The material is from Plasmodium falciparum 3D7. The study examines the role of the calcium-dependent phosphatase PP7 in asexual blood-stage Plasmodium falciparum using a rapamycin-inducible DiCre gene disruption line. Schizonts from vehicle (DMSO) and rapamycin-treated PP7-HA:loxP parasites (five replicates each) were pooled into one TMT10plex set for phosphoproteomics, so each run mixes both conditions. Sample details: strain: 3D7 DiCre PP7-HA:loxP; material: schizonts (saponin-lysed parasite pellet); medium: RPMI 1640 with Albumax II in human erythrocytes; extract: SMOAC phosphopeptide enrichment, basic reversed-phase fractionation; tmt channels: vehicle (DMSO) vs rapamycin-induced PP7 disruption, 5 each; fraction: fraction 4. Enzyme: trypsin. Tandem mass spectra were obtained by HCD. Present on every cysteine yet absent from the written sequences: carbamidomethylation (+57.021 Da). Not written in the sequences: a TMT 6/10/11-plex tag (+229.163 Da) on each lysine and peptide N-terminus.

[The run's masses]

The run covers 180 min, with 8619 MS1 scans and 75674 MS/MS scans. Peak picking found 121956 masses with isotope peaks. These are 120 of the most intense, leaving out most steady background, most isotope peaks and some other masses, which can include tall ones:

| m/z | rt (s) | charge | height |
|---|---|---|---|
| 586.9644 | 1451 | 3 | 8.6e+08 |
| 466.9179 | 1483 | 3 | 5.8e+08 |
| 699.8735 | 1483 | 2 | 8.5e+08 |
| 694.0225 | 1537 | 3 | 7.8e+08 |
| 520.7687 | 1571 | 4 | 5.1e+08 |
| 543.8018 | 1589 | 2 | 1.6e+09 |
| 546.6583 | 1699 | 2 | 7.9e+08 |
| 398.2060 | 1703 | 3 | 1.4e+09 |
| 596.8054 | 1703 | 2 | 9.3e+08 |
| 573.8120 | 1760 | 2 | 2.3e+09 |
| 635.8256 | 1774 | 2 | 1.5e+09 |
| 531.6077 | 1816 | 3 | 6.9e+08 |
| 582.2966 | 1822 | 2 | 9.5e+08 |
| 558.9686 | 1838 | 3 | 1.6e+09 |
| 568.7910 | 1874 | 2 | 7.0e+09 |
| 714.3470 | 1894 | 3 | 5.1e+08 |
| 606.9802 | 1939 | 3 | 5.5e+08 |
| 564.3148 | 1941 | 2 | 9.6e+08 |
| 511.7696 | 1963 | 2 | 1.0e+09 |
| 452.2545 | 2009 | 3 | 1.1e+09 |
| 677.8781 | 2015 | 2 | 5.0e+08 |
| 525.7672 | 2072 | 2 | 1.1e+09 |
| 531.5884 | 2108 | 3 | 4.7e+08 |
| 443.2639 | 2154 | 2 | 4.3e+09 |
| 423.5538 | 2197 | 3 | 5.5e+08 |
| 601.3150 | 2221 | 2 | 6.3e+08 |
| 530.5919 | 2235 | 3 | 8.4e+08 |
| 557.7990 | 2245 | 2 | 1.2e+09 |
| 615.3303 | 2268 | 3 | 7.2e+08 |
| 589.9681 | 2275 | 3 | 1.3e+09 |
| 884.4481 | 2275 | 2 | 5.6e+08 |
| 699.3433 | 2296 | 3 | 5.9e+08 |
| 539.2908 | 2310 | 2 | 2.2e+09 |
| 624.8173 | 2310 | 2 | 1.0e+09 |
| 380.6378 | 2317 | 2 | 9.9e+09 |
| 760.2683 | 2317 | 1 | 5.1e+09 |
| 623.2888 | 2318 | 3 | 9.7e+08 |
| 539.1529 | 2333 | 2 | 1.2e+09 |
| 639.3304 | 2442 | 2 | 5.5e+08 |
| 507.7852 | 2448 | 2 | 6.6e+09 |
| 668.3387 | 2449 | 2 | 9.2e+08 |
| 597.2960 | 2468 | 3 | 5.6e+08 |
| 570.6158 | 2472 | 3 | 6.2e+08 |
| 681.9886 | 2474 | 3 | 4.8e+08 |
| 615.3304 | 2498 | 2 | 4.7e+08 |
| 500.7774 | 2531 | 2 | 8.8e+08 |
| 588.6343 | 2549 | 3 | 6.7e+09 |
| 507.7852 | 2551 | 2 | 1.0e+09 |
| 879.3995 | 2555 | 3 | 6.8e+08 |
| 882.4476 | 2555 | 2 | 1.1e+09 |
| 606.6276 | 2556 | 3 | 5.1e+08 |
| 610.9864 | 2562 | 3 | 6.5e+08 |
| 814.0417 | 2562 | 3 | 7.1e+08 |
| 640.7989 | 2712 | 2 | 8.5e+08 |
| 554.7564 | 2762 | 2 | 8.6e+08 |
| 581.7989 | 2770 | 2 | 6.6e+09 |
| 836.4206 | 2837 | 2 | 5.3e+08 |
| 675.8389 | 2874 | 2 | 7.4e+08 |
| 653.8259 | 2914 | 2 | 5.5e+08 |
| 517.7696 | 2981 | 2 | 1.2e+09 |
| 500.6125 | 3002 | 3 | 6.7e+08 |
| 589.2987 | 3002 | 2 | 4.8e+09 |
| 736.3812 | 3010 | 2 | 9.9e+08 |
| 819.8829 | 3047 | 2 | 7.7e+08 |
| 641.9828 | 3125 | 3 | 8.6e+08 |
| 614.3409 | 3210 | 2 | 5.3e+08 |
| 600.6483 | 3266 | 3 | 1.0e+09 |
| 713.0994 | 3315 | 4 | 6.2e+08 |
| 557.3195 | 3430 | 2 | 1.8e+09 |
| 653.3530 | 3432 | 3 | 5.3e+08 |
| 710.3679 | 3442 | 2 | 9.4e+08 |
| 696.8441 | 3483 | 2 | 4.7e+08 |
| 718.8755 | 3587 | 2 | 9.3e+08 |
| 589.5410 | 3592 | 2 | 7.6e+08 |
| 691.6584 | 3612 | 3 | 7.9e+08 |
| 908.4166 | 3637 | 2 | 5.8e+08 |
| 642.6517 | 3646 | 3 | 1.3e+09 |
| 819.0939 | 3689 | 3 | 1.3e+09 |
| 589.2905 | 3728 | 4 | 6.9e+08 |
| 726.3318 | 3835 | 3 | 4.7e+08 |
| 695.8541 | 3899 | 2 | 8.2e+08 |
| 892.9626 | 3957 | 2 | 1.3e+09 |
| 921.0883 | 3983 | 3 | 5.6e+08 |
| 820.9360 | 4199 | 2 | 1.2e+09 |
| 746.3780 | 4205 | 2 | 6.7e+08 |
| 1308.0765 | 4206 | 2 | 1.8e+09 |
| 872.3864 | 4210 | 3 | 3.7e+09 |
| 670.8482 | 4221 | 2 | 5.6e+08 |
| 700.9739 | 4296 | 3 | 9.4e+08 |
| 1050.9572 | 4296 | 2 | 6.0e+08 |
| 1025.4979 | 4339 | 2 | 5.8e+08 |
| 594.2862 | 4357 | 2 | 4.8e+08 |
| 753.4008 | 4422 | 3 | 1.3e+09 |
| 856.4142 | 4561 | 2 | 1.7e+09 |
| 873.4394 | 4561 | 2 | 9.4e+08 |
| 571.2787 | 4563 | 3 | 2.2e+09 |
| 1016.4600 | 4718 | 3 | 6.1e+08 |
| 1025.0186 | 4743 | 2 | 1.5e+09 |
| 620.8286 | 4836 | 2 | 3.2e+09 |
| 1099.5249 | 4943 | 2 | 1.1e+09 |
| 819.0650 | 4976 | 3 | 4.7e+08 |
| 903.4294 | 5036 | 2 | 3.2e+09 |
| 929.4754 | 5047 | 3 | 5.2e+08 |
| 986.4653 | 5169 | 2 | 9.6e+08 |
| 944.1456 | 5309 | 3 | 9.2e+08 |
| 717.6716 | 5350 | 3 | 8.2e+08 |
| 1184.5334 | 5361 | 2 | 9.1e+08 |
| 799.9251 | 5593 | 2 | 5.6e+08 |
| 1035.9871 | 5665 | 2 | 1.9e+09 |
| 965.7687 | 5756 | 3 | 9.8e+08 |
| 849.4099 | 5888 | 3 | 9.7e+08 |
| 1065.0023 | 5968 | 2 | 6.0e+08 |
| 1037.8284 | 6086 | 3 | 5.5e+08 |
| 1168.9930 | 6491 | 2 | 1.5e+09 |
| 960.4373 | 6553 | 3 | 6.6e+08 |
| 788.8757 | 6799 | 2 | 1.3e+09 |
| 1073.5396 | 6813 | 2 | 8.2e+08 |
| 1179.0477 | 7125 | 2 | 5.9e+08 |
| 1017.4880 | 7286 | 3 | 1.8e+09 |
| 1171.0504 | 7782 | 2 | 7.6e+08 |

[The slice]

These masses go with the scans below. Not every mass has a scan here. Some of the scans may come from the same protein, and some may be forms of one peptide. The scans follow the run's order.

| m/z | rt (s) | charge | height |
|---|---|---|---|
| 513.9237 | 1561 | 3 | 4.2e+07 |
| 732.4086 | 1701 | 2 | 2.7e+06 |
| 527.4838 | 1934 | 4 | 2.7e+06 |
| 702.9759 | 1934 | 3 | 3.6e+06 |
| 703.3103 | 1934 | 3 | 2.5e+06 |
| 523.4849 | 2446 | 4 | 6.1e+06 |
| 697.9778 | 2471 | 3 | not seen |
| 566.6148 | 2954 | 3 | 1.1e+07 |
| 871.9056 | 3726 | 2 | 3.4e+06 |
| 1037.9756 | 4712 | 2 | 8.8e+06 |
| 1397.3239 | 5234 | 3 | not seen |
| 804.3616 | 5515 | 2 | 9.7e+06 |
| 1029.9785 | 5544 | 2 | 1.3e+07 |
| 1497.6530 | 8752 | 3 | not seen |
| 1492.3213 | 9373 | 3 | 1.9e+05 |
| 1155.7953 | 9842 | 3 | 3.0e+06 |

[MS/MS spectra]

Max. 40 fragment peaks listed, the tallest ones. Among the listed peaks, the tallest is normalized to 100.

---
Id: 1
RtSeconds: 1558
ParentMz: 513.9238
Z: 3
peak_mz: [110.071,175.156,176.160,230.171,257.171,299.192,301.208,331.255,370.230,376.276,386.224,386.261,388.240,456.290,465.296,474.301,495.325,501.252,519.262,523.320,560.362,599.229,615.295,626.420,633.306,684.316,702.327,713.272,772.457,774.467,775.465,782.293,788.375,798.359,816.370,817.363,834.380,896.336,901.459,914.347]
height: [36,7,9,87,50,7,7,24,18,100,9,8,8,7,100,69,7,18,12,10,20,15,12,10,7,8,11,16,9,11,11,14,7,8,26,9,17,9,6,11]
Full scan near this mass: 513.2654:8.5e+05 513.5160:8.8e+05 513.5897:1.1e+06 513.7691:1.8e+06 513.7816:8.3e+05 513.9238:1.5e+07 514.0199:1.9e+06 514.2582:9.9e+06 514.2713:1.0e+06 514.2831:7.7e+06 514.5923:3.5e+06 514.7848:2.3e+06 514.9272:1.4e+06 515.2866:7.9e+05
Peaks accounted for: 376.276 y1, 257.171 y2++, 626.420 y3, 599.229 b3, 713.272 b4, 914.347 b6, 495.325 y2-H2O, 386.224 b2-H3PO4, 501.252 b3-H3PO4, 615.295 b4-H3PO4, 702.327 b5-H3PO4, 782.293 b5-H2O, 816.370 b6-H3PO4, 896.336 b6-H2O, 110.071 H immonium, 230.171 cleaved tag
Peptide matches:
1. S(ph)SDNSNIHK (moderate, 80%)
2. SS(ph)DNSNIHK (very weak, 20%)
Positional isomers that this scan does not fully resolve.
From: Uncharacterized protein (PF3D7_0814500, Q8IAY2)

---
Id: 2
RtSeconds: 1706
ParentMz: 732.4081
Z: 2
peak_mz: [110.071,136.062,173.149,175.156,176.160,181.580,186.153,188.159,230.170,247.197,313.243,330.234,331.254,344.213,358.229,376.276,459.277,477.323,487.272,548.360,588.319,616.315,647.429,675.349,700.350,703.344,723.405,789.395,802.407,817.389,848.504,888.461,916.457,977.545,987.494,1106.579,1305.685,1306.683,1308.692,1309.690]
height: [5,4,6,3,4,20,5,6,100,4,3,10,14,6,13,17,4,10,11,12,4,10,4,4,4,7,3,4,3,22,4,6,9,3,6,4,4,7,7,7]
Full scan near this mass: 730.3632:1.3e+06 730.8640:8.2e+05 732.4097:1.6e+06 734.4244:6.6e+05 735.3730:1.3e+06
Peaks accounted for: 376.276 y1, 477.323 y2, 548.360 y3, 647.429 y4, 848.504 y6, 977.545 y7, 1106.579 y8, 358.229 b1, 487.272 b2, 616.315 b3, 703.344 b4, 817.389 b5, 916.457 b6, 987.494 b7, 330.234 a1, 459.277 a2, 588.319 a3, 675.349 a4, 789.395 a5, 888.461 a6, 723.405 p-H2O++, 230.170 cleaved tag
Peptide matches:
1. QEESNVATK (very strong, 99%)
From: EMP1-trafficking protein (PF3D7_1002100, Q8IK15)

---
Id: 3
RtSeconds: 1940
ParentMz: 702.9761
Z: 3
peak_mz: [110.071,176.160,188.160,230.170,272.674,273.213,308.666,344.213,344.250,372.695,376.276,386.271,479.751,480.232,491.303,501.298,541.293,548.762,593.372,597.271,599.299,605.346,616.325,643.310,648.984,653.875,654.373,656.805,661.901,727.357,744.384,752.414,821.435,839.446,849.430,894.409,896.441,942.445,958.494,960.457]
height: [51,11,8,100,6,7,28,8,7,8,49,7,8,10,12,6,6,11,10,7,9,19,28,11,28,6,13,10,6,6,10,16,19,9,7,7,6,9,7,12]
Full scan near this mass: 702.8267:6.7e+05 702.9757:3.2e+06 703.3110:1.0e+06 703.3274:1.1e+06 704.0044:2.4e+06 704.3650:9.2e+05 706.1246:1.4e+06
Peaks accounted for: 376.276 y1, 491.303 y2, 605.346 y3, 752.414 y4, 386.271 b1, 501.298 b2, 616.325 b3, 308.666 b3++, 744.384 b4, 372.695 b4++, 821.435 y5-H3PO4, 958.494 y6-H3PO4, 479.751 y6-H3PO4++, 599.299 b3-NH3, 727.357 b4-NH3, 110.071 H immonium, 230.170 cleaved tag
Peptide matches:
1. RDDQM(ox)CHS(ph)FNDK (very strong, 99%)
From: Aspartyl aminopeptidase (M18AAP, Q8I2J3)

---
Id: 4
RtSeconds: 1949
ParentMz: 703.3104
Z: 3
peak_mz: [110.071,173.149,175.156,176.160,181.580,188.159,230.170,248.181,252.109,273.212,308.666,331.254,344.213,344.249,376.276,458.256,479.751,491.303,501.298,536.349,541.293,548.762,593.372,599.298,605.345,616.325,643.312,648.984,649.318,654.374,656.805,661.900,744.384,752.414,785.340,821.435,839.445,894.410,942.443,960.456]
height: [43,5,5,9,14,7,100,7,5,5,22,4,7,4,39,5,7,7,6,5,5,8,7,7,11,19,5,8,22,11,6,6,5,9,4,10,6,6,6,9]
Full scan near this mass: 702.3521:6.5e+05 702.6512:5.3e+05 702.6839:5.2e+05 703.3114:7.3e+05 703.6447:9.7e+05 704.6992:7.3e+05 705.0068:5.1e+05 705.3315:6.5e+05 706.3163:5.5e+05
Peaks accounted for: 376.276 y1, 491.303 y2, 605.345 y3, 752.414 y4, 501.298 b2, 616.325 b3, 308.666 b3++, 744.384 b4, 821.435 y5-H3PO4, 479.751 y6-H3PO4++, 599.298 b3-NH3, 110.071 H immonium, 230.170 cleaved tag
Peptide matches:
1. RDDQM(ox)CHS(ph)FNDK selected as M+1 (very strong, 99%)
From: Aspartyl aminopeptidase (M18AAP, Q8I2J3)

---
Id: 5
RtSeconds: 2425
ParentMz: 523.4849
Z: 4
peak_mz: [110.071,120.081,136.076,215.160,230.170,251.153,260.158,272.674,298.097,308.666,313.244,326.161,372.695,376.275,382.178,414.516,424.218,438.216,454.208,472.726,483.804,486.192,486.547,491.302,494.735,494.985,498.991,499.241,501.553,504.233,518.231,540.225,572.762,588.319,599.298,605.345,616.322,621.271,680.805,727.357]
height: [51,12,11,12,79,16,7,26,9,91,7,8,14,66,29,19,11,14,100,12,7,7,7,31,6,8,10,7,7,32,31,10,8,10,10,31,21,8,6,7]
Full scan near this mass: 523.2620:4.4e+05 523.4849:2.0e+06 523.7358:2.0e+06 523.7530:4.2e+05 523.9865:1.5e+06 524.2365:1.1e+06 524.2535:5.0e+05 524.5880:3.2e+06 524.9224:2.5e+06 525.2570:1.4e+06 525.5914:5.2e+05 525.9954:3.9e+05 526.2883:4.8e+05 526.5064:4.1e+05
Relative to scan 3, this peptide measures about 16.00 Da lighter. Shared peaks include scan 3's b3, b3++, b4++, y1, y2 and y3.
Peaks accounted for: 376.275 y1, 491.302 y2, 605.345 y3, 251.153 b2++, 616.322 b3, 308.666 b3++, 372.695 b4++, 438.216 b5++, 518.231 b6++, 599.298 b3-NH3, 727.357 b4-NH3, 621.271 b8-H3PO4++, 498.991 p-H3PO4++++, 298.097 int. CH, 110.071 H immonium, 120.081 F immonium, 230.170 cleaved tag, 499.241 p-H3PO4++++ isotope
Peptide matches:
1. RDDQMCHS(ph)FNDK (very strong, 99%)
From: Aspartyl aminopeptidase (M18AAP, Q8I2J3)

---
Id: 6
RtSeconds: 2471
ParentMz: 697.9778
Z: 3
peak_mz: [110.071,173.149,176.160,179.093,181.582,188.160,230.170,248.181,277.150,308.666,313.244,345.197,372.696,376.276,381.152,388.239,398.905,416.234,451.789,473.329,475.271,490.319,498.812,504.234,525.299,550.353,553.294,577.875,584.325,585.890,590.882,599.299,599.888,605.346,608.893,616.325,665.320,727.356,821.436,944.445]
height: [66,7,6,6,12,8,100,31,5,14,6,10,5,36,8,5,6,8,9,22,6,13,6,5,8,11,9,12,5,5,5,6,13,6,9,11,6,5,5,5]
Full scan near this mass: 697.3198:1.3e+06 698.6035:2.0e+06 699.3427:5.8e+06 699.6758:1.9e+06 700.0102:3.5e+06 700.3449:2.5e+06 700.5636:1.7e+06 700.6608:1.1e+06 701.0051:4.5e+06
Peaks accounted for: 376.276 y1, 605.346 y3, 616.325 b3, 308.666 b3++, 372.696 b4++, 821.436 y5-H3PO4, 599.299 b3-NH3, 727.356 b4-NH3, 110.071 H immonium, 230.170 cleaved tag
Peptide matches:
1. RDDQMCHS(ph)FNDK selected as M+1 (moderate, 70%)
2. something else (very weak, 30%)
From: Aspartyl aminopeptidase (M18AAP, Q8I2J3), if the peptide is right

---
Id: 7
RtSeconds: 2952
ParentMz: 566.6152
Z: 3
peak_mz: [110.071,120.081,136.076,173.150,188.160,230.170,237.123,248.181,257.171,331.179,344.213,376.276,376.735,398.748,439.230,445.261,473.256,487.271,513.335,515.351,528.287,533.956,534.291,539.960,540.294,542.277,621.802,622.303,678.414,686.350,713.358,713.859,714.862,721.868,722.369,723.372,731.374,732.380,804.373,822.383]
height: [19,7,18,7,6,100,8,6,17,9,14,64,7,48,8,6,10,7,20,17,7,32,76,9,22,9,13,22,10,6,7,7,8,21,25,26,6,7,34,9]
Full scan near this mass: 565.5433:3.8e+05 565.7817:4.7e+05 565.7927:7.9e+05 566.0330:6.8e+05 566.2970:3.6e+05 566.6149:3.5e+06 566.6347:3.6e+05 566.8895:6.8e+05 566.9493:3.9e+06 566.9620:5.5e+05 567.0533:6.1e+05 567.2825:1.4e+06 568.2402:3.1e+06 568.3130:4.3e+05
Peaks accounted for: 376.276 y1, 398.748 y4++, 344.213 b1, 473.256 b2, 515.351 y2-NH3, 678.414 y3-NH3, 542.277 b3-H3PO4, 804.373 b5-H3PO4, 445.261 a2, 533.956 p-H3PO4+++, 120.081 F immonium, 136.076 Y immonium, 230.170 cleaved tag
Peptide matches:
1. NES(ph)FDTYRK (very strong, 98%)
From: Uncharacterized protein (PF3D7_0805500, C0H4R6)

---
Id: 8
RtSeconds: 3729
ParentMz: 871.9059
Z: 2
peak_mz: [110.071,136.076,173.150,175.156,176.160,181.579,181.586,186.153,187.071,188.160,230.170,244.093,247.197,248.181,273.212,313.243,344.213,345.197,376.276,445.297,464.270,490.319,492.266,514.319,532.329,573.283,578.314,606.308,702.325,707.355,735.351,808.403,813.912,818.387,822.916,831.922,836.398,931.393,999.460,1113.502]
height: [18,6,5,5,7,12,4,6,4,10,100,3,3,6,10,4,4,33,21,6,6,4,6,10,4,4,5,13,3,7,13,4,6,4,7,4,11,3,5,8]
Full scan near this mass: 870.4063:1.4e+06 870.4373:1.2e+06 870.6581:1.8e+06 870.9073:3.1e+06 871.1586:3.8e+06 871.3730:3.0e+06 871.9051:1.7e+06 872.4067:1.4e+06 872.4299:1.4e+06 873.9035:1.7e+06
Peaks accounted for: 376.276 y1, 345.197 b1, 492.266 b2, 606.308 b3, 735.351 b4, 836.398 b5, 999.460 b6, 1113.502 b7, 445.297 y2-H3PO4, 532.329 y3-H3PO4, 818.387 b5-H2O, 464.270 a2, 578.314 a3, 707.355 a4, 808.403 a5, 822.916 p-H3PO4++, 136.076 Y immonium, 230.170 cleaved tag
Peptide matches:
1. DFNETYNSS(ph)K (strong, 90%)
2. DFNETYNS(ph)SK (very weak, 5%)
Positional isomers that this scan does not fully resolve.
From: Nucleus export protein BRR6, putative (PF3D7_1223200, Q8I5I4)

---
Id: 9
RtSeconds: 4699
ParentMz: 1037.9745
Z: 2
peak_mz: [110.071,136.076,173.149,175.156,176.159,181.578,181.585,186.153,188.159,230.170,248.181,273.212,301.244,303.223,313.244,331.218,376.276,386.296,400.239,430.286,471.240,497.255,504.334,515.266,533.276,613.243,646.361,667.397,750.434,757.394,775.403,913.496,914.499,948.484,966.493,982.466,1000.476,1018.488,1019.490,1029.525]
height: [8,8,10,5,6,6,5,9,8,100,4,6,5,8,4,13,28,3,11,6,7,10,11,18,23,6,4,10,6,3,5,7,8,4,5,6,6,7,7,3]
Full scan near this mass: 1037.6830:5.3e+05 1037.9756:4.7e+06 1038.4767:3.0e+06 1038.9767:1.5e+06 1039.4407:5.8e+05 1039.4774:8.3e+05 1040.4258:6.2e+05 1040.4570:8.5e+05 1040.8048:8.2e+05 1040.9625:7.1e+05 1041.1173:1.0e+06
Peaks accounted for: 376.276 y1, 504.334 y2, 667.397 y3, 331.218 b1, 533.276 b3, 646.361 b4, 775.403 b5, 1018.488 b7, 750.434 y4-CH4SO, 400.239 b2-H2O, 515.266 b3-H2O, 757.394 b5-H2O, 1000.476 b7-H2O, 303.223 a1, 136.076 Y immonium, 230.170 cleaved tag, 1019.490 b7 isotope
Peptide matches:
1. TSDIEQDY(ph)M(ox)YQK (very strong, 98%)
From: Uncharacterized protein (PF3D7_0218100, O96261)

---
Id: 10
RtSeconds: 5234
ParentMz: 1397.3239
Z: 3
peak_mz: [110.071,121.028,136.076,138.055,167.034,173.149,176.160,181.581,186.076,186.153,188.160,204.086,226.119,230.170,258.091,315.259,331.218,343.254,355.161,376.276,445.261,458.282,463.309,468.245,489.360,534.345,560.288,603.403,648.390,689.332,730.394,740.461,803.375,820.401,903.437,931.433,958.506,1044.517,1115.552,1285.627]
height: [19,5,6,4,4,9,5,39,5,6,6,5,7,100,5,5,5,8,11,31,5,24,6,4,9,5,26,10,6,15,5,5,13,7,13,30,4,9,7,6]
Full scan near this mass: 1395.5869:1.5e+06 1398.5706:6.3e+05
Peaks accounted for: 376.276 y1, 489.360 y2, 603.403 y3, 740.461 y4, 331.218 b1, 445.261 b2, 560.288 b3, 689.332 b4, 803.375 b5, 931.433 b6, 1044.517 b7, 1115.552 b8, 1285.627 b10-H2O, 903.437 a6, 355.161 int. PQE, 468.245 int. EIPQ, 110.071 H immonium, 230.170 cleaved tag
Peptide matches:
1. TNDENQIASTEIPQELSNDS(ph)PCLNNQNNHNLK (very weak, 35%)
2. TNDENQIAS(ph)TEIPQELSNDSPCLNNQNNHNLK (very weak, 20%)
3. TNDENQIAST(ph)EIPQELSNDSPCLNNQNNHNLK (very weak, 15%)
4. TNDENQIASTEIPQELS(ph)NDSPCLNNQNNHNLK (very weak, 15%)
Positional isomers that this scan does not fully resolve.
From: AAA family ATPase, putative (PF3D7_0814300, Q8IAX9)

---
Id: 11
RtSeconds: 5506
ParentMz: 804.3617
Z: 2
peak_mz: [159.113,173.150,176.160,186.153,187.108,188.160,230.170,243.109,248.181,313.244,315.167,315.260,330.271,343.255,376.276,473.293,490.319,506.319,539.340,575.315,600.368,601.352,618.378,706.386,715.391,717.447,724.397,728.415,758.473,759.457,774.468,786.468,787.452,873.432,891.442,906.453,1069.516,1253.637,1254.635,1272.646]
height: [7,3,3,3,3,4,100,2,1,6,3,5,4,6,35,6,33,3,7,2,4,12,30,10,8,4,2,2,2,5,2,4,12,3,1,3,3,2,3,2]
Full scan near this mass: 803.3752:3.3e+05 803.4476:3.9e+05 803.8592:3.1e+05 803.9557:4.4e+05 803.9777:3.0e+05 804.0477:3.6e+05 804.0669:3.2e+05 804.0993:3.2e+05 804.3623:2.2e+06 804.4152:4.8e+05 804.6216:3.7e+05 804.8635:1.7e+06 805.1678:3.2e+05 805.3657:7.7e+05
Peaks accounted for: 376.276 y1, 539.340 y2, 343.255 b1, 506.319 b2, 315.260 a1, 230.170 cleaved tag
Peptide matches:
1. IYS(ph)S(ph)NDYK (weak, 60%)
2. IYS(ph)SNDY(ph)K (very weak, 20%)
3. IYSS(ph)NDY(ph)K (very weak, 15%)
Positional isomers that this scan does not fully resolve.
From: Uncharacterized protein (PF3D7_0814500, Q8IAY2)

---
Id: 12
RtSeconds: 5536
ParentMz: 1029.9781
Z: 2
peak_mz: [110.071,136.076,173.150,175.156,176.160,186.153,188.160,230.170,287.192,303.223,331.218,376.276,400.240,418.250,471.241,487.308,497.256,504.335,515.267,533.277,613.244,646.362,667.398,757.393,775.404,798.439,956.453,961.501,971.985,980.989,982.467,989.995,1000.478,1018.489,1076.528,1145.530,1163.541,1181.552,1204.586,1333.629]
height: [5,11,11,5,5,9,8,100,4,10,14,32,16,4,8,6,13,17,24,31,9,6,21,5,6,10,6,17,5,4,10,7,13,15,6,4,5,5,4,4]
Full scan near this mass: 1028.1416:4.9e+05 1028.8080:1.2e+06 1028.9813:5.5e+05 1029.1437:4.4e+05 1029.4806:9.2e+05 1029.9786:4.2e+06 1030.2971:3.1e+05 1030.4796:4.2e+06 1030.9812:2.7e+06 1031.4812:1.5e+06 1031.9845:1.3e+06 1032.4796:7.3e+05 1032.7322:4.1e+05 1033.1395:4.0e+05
Compared with scan 9, this peptide measures about 15.99 Da lighter. The peaks in common include scan 9's b1, y1, y2 and y3.
Peaks accounted for: 376.276 y1, 504.335 y2, 667.398 y3, 798.439 y4, 961.501 y5, 1076.528 y6, 1204.586 y7, 1333.629 y8, 331.218 b1, 613.244 b3, 487.308 y2-NH3, 400.240 b2-H3PO4, 515.267 b3-H3PO4, 757.393 b5-H3PO4, 1000.478 b7-H3PO4, 1163.541 b8-H3PO4, 303.223 a1, 980.989 p-H3PO4++, 136.076 Y immonium, 230.170 cleaved tag
Peptide matches:
1. TS(ph)DIEQDYMYQK (very strong, 98%)
From: Uncharacterized protein (PF3D7_0218100, O96261)

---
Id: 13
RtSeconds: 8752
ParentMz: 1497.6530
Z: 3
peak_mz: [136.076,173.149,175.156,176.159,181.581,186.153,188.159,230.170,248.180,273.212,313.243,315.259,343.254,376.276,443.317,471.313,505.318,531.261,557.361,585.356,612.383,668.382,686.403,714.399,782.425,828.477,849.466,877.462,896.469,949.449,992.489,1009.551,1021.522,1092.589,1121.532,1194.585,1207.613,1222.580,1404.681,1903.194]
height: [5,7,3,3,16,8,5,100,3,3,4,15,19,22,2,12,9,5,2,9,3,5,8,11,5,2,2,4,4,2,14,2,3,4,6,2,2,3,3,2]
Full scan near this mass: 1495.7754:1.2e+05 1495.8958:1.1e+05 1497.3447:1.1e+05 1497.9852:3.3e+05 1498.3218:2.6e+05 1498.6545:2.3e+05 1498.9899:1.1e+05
Peaks accounted for: 376.276 y1, 505.318 y2, 668.382 y3, 782.425 y4, 896.469 y5, 1009.551 y6, 343.254 b1, 471.313 b2, 585.356 b3, 714.399 b4, 877.462 b5, 992.489 b6, 1121.532 b7, 1222.580 b8, 1092.589 y7-CH4SO, 1207.613 y8-CH4SO, 1404.681 b10-H3PO4, 315.259 a1, 443.317 a2, 557.361 a3, 686.403 a4, 849.466 a5, 1194.585 a8, 136.076 Y immonium, 230.170 cleaved tag
Peptide matches:
1. IQNEYDETLS(ph)IYS(ph)IDDKYS(ph)EDDM(ox)LNNYEK (very weak, 20%)
2. IQNEYDETLS(ph)IY(ph)SIDDKYS(ph)EDDM(ox)LNNYEK (very weak, 15%)
3. IQNEYDETLS(ph)IYSIDDKY(ph)S(ph)EDDM(ox)LNNYEK (very weak, 10%)
4. IQNEYDETLS(ph)IY(ph)S(ph)IDDKYSEDDM(ox)LNNYEK (very weak, 10%)
5. something else (weak, 45%)
Positional isomers that this scan does not fully resolve.
From: Uncharacterized protein (PF3D7_0218100, O96261), if the peptide is right

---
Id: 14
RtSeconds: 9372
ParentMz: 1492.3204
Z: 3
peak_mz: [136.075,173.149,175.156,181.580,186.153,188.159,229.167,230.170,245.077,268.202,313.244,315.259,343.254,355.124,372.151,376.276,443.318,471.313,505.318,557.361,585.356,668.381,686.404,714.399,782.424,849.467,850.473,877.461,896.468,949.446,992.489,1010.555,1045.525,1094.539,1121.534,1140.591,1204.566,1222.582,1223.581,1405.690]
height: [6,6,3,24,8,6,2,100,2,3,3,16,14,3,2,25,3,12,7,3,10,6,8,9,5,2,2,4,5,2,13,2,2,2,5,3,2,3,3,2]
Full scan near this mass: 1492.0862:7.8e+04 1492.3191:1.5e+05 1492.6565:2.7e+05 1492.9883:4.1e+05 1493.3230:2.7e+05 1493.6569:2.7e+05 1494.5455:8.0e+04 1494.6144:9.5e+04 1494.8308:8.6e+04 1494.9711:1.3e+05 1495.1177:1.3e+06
Peaks accounted for: 376.276 y1, 505.318 y2, 668.381 y3, 782.424 y4, 896.468 y5, 1140.591 y7, 343.254 b1, 471.313 b2, 585.356 b3, 714.399 b4, 877.461 b5, 992.489 b6, 1121.534 b7, 1222.582 b8, 1204.566 b8-H2O, 315.259 a1, 443.318 a2, 557.361 a3, 686.404 a4, 849.467 a5, 245.077 int. DE, 372.151 int. QNE, 136.075 Y immonium, 230.170 cleaved tag, 1223.581 b8 isotope
Peptide matches:
1. IQNEYDETLS(ph)IYS(ph)IDDKYS(ph)EDDMLNNYEK (very weak, 20%)
2. IQNEYDETLS(ph)IYSIDDKY(ph)S(ph)EDDMLNNYEK (very weak, 10%)
3. IQNEYDETLS(ph)IY(ph)SIDDKYS(ph)EDDMLNNYEK (very weak, 10%)
4. IQNEYDETLS(ph)IYS(ph)IDDKY(ph)SEDDMLNNYEK (very weak, 10%)
5. something else (weak, 50%)
Positional isomers that this scan does not fully resolve.
From: Uncharacterized protein (PF3D7_0218100, O96261), if the peptide is right

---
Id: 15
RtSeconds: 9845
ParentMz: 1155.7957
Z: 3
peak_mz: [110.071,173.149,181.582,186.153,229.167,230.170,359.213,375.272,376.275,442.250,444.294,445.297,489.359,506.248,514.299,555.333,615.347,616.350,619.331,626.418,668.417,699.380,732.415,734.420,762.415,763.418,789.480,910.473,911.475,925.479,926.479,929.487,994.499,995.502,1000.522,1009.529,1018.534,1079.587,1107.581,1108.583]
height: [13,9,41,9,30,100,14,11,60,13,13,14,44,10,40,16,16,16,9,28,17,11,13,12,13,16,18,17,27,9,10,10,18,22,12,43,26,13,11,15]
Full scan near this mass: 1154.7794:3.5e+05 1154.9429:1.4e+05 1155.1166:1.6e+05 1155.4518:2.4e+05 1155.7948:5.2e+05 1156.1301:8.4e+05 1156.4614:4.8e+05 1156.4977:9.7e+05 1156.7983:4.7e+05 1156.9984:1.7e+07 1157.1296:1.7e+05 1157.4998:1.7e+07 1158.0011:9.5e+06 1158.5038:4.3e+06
Peaks accounted for: no assignments
Peptide matches: no confident match

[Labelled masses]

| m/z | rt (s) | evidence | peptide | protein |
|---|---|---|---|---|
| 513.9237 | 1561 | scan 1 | S(ph)SDNSNIHK (site uncertain) | Uncharacterized protein (Q8IAY2) |
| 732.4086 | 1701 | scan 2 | QEESNVATK | EMP1-trafficking protein (Q8IK15) |
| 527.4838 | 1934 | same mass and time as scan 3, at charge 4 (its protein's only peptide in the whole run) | RDDQM(ox)CHS(ph)FNDK | M18AAP (rests on one peptide) |
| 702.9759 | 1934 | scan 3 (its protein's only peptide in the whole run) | RDDQM(ox)CHS(ph)FNDK | M18AAP (rests on one peptide) |
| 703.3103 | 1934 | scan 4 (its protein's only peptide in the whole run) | RDDQM(ox)CHS(ph)FNDK selected as M+1 | M18AAP (rests on one peptide) |
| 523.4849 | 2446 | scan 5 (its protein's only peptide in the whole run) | RDDQMCHS(ph)FNDK | M18AAP (rests on one peptide) |
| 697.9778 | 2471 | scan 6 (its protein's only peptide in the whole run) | RDDQMCHS(ph)FNDK selected as M+1 (uncertain) | M18AAP, if the peptide is right (rests on one peptide) |
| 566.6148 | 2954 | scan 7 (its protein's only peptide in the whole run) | NES(ph)FDTYRK | Uncharacterized protein (C0H4R6) (rests on one peptide) |
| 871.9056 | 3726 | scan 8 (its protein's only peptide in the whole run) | DFNETYNSS(ph)K (site uncertain) | Nucleus export protein BRR6, putative (Q8I5I4) (rests on one peptide) |
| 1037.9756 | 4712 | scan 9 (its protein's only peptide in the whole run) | TSDIEQDY(ph)M(ox)YQK | Uncharacterized protein (O96261) (rests on one peptide) |
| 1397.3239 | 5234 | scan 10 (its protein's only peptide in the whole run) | TNDENQIASTEIPQELSNDS(ph)PCLNNQNNHNLK (site uncertain) | AAA family ATPase, putative (Q8IAX9) (rests on one peptide) |
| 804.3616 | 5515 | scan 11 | IYS(ph)S(ph)NDYK (site uncertain) | Uncharacterized protein (Q8IAY2) |
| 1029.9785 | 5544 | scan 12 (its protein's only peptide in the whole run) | TS(ph)DIEQDYMYQK | Uncharacterized protein (O96261) (rests on one peptide) |
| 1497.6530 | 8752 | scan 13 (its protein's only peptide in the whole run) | IQNEYDETLS(ph)IYS(ph)IDDKYS(ph)EDDM(ox)LNNYEK (only a guess) | Uncharacterized protein (O96261), if the peptide is right (rests on one peptide) |
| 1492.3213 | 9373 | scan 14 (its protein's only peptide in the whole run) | IQNEYDETLS(ph)IYS(ph)IDDKYS(ph)EDDMLNNYEK (only a guess) | Uncharacterized protein (O96261), if the peptide is right (rests on one peptide) |
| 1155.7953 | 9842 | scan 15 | no label | - |

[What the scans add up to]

- Scans 1 and 11: 2 peptides of Uncharacterized protein (PF3D7_0814500, Q8IAY2). These scans cover residues 524-531 and 688-696 of its 758 residues.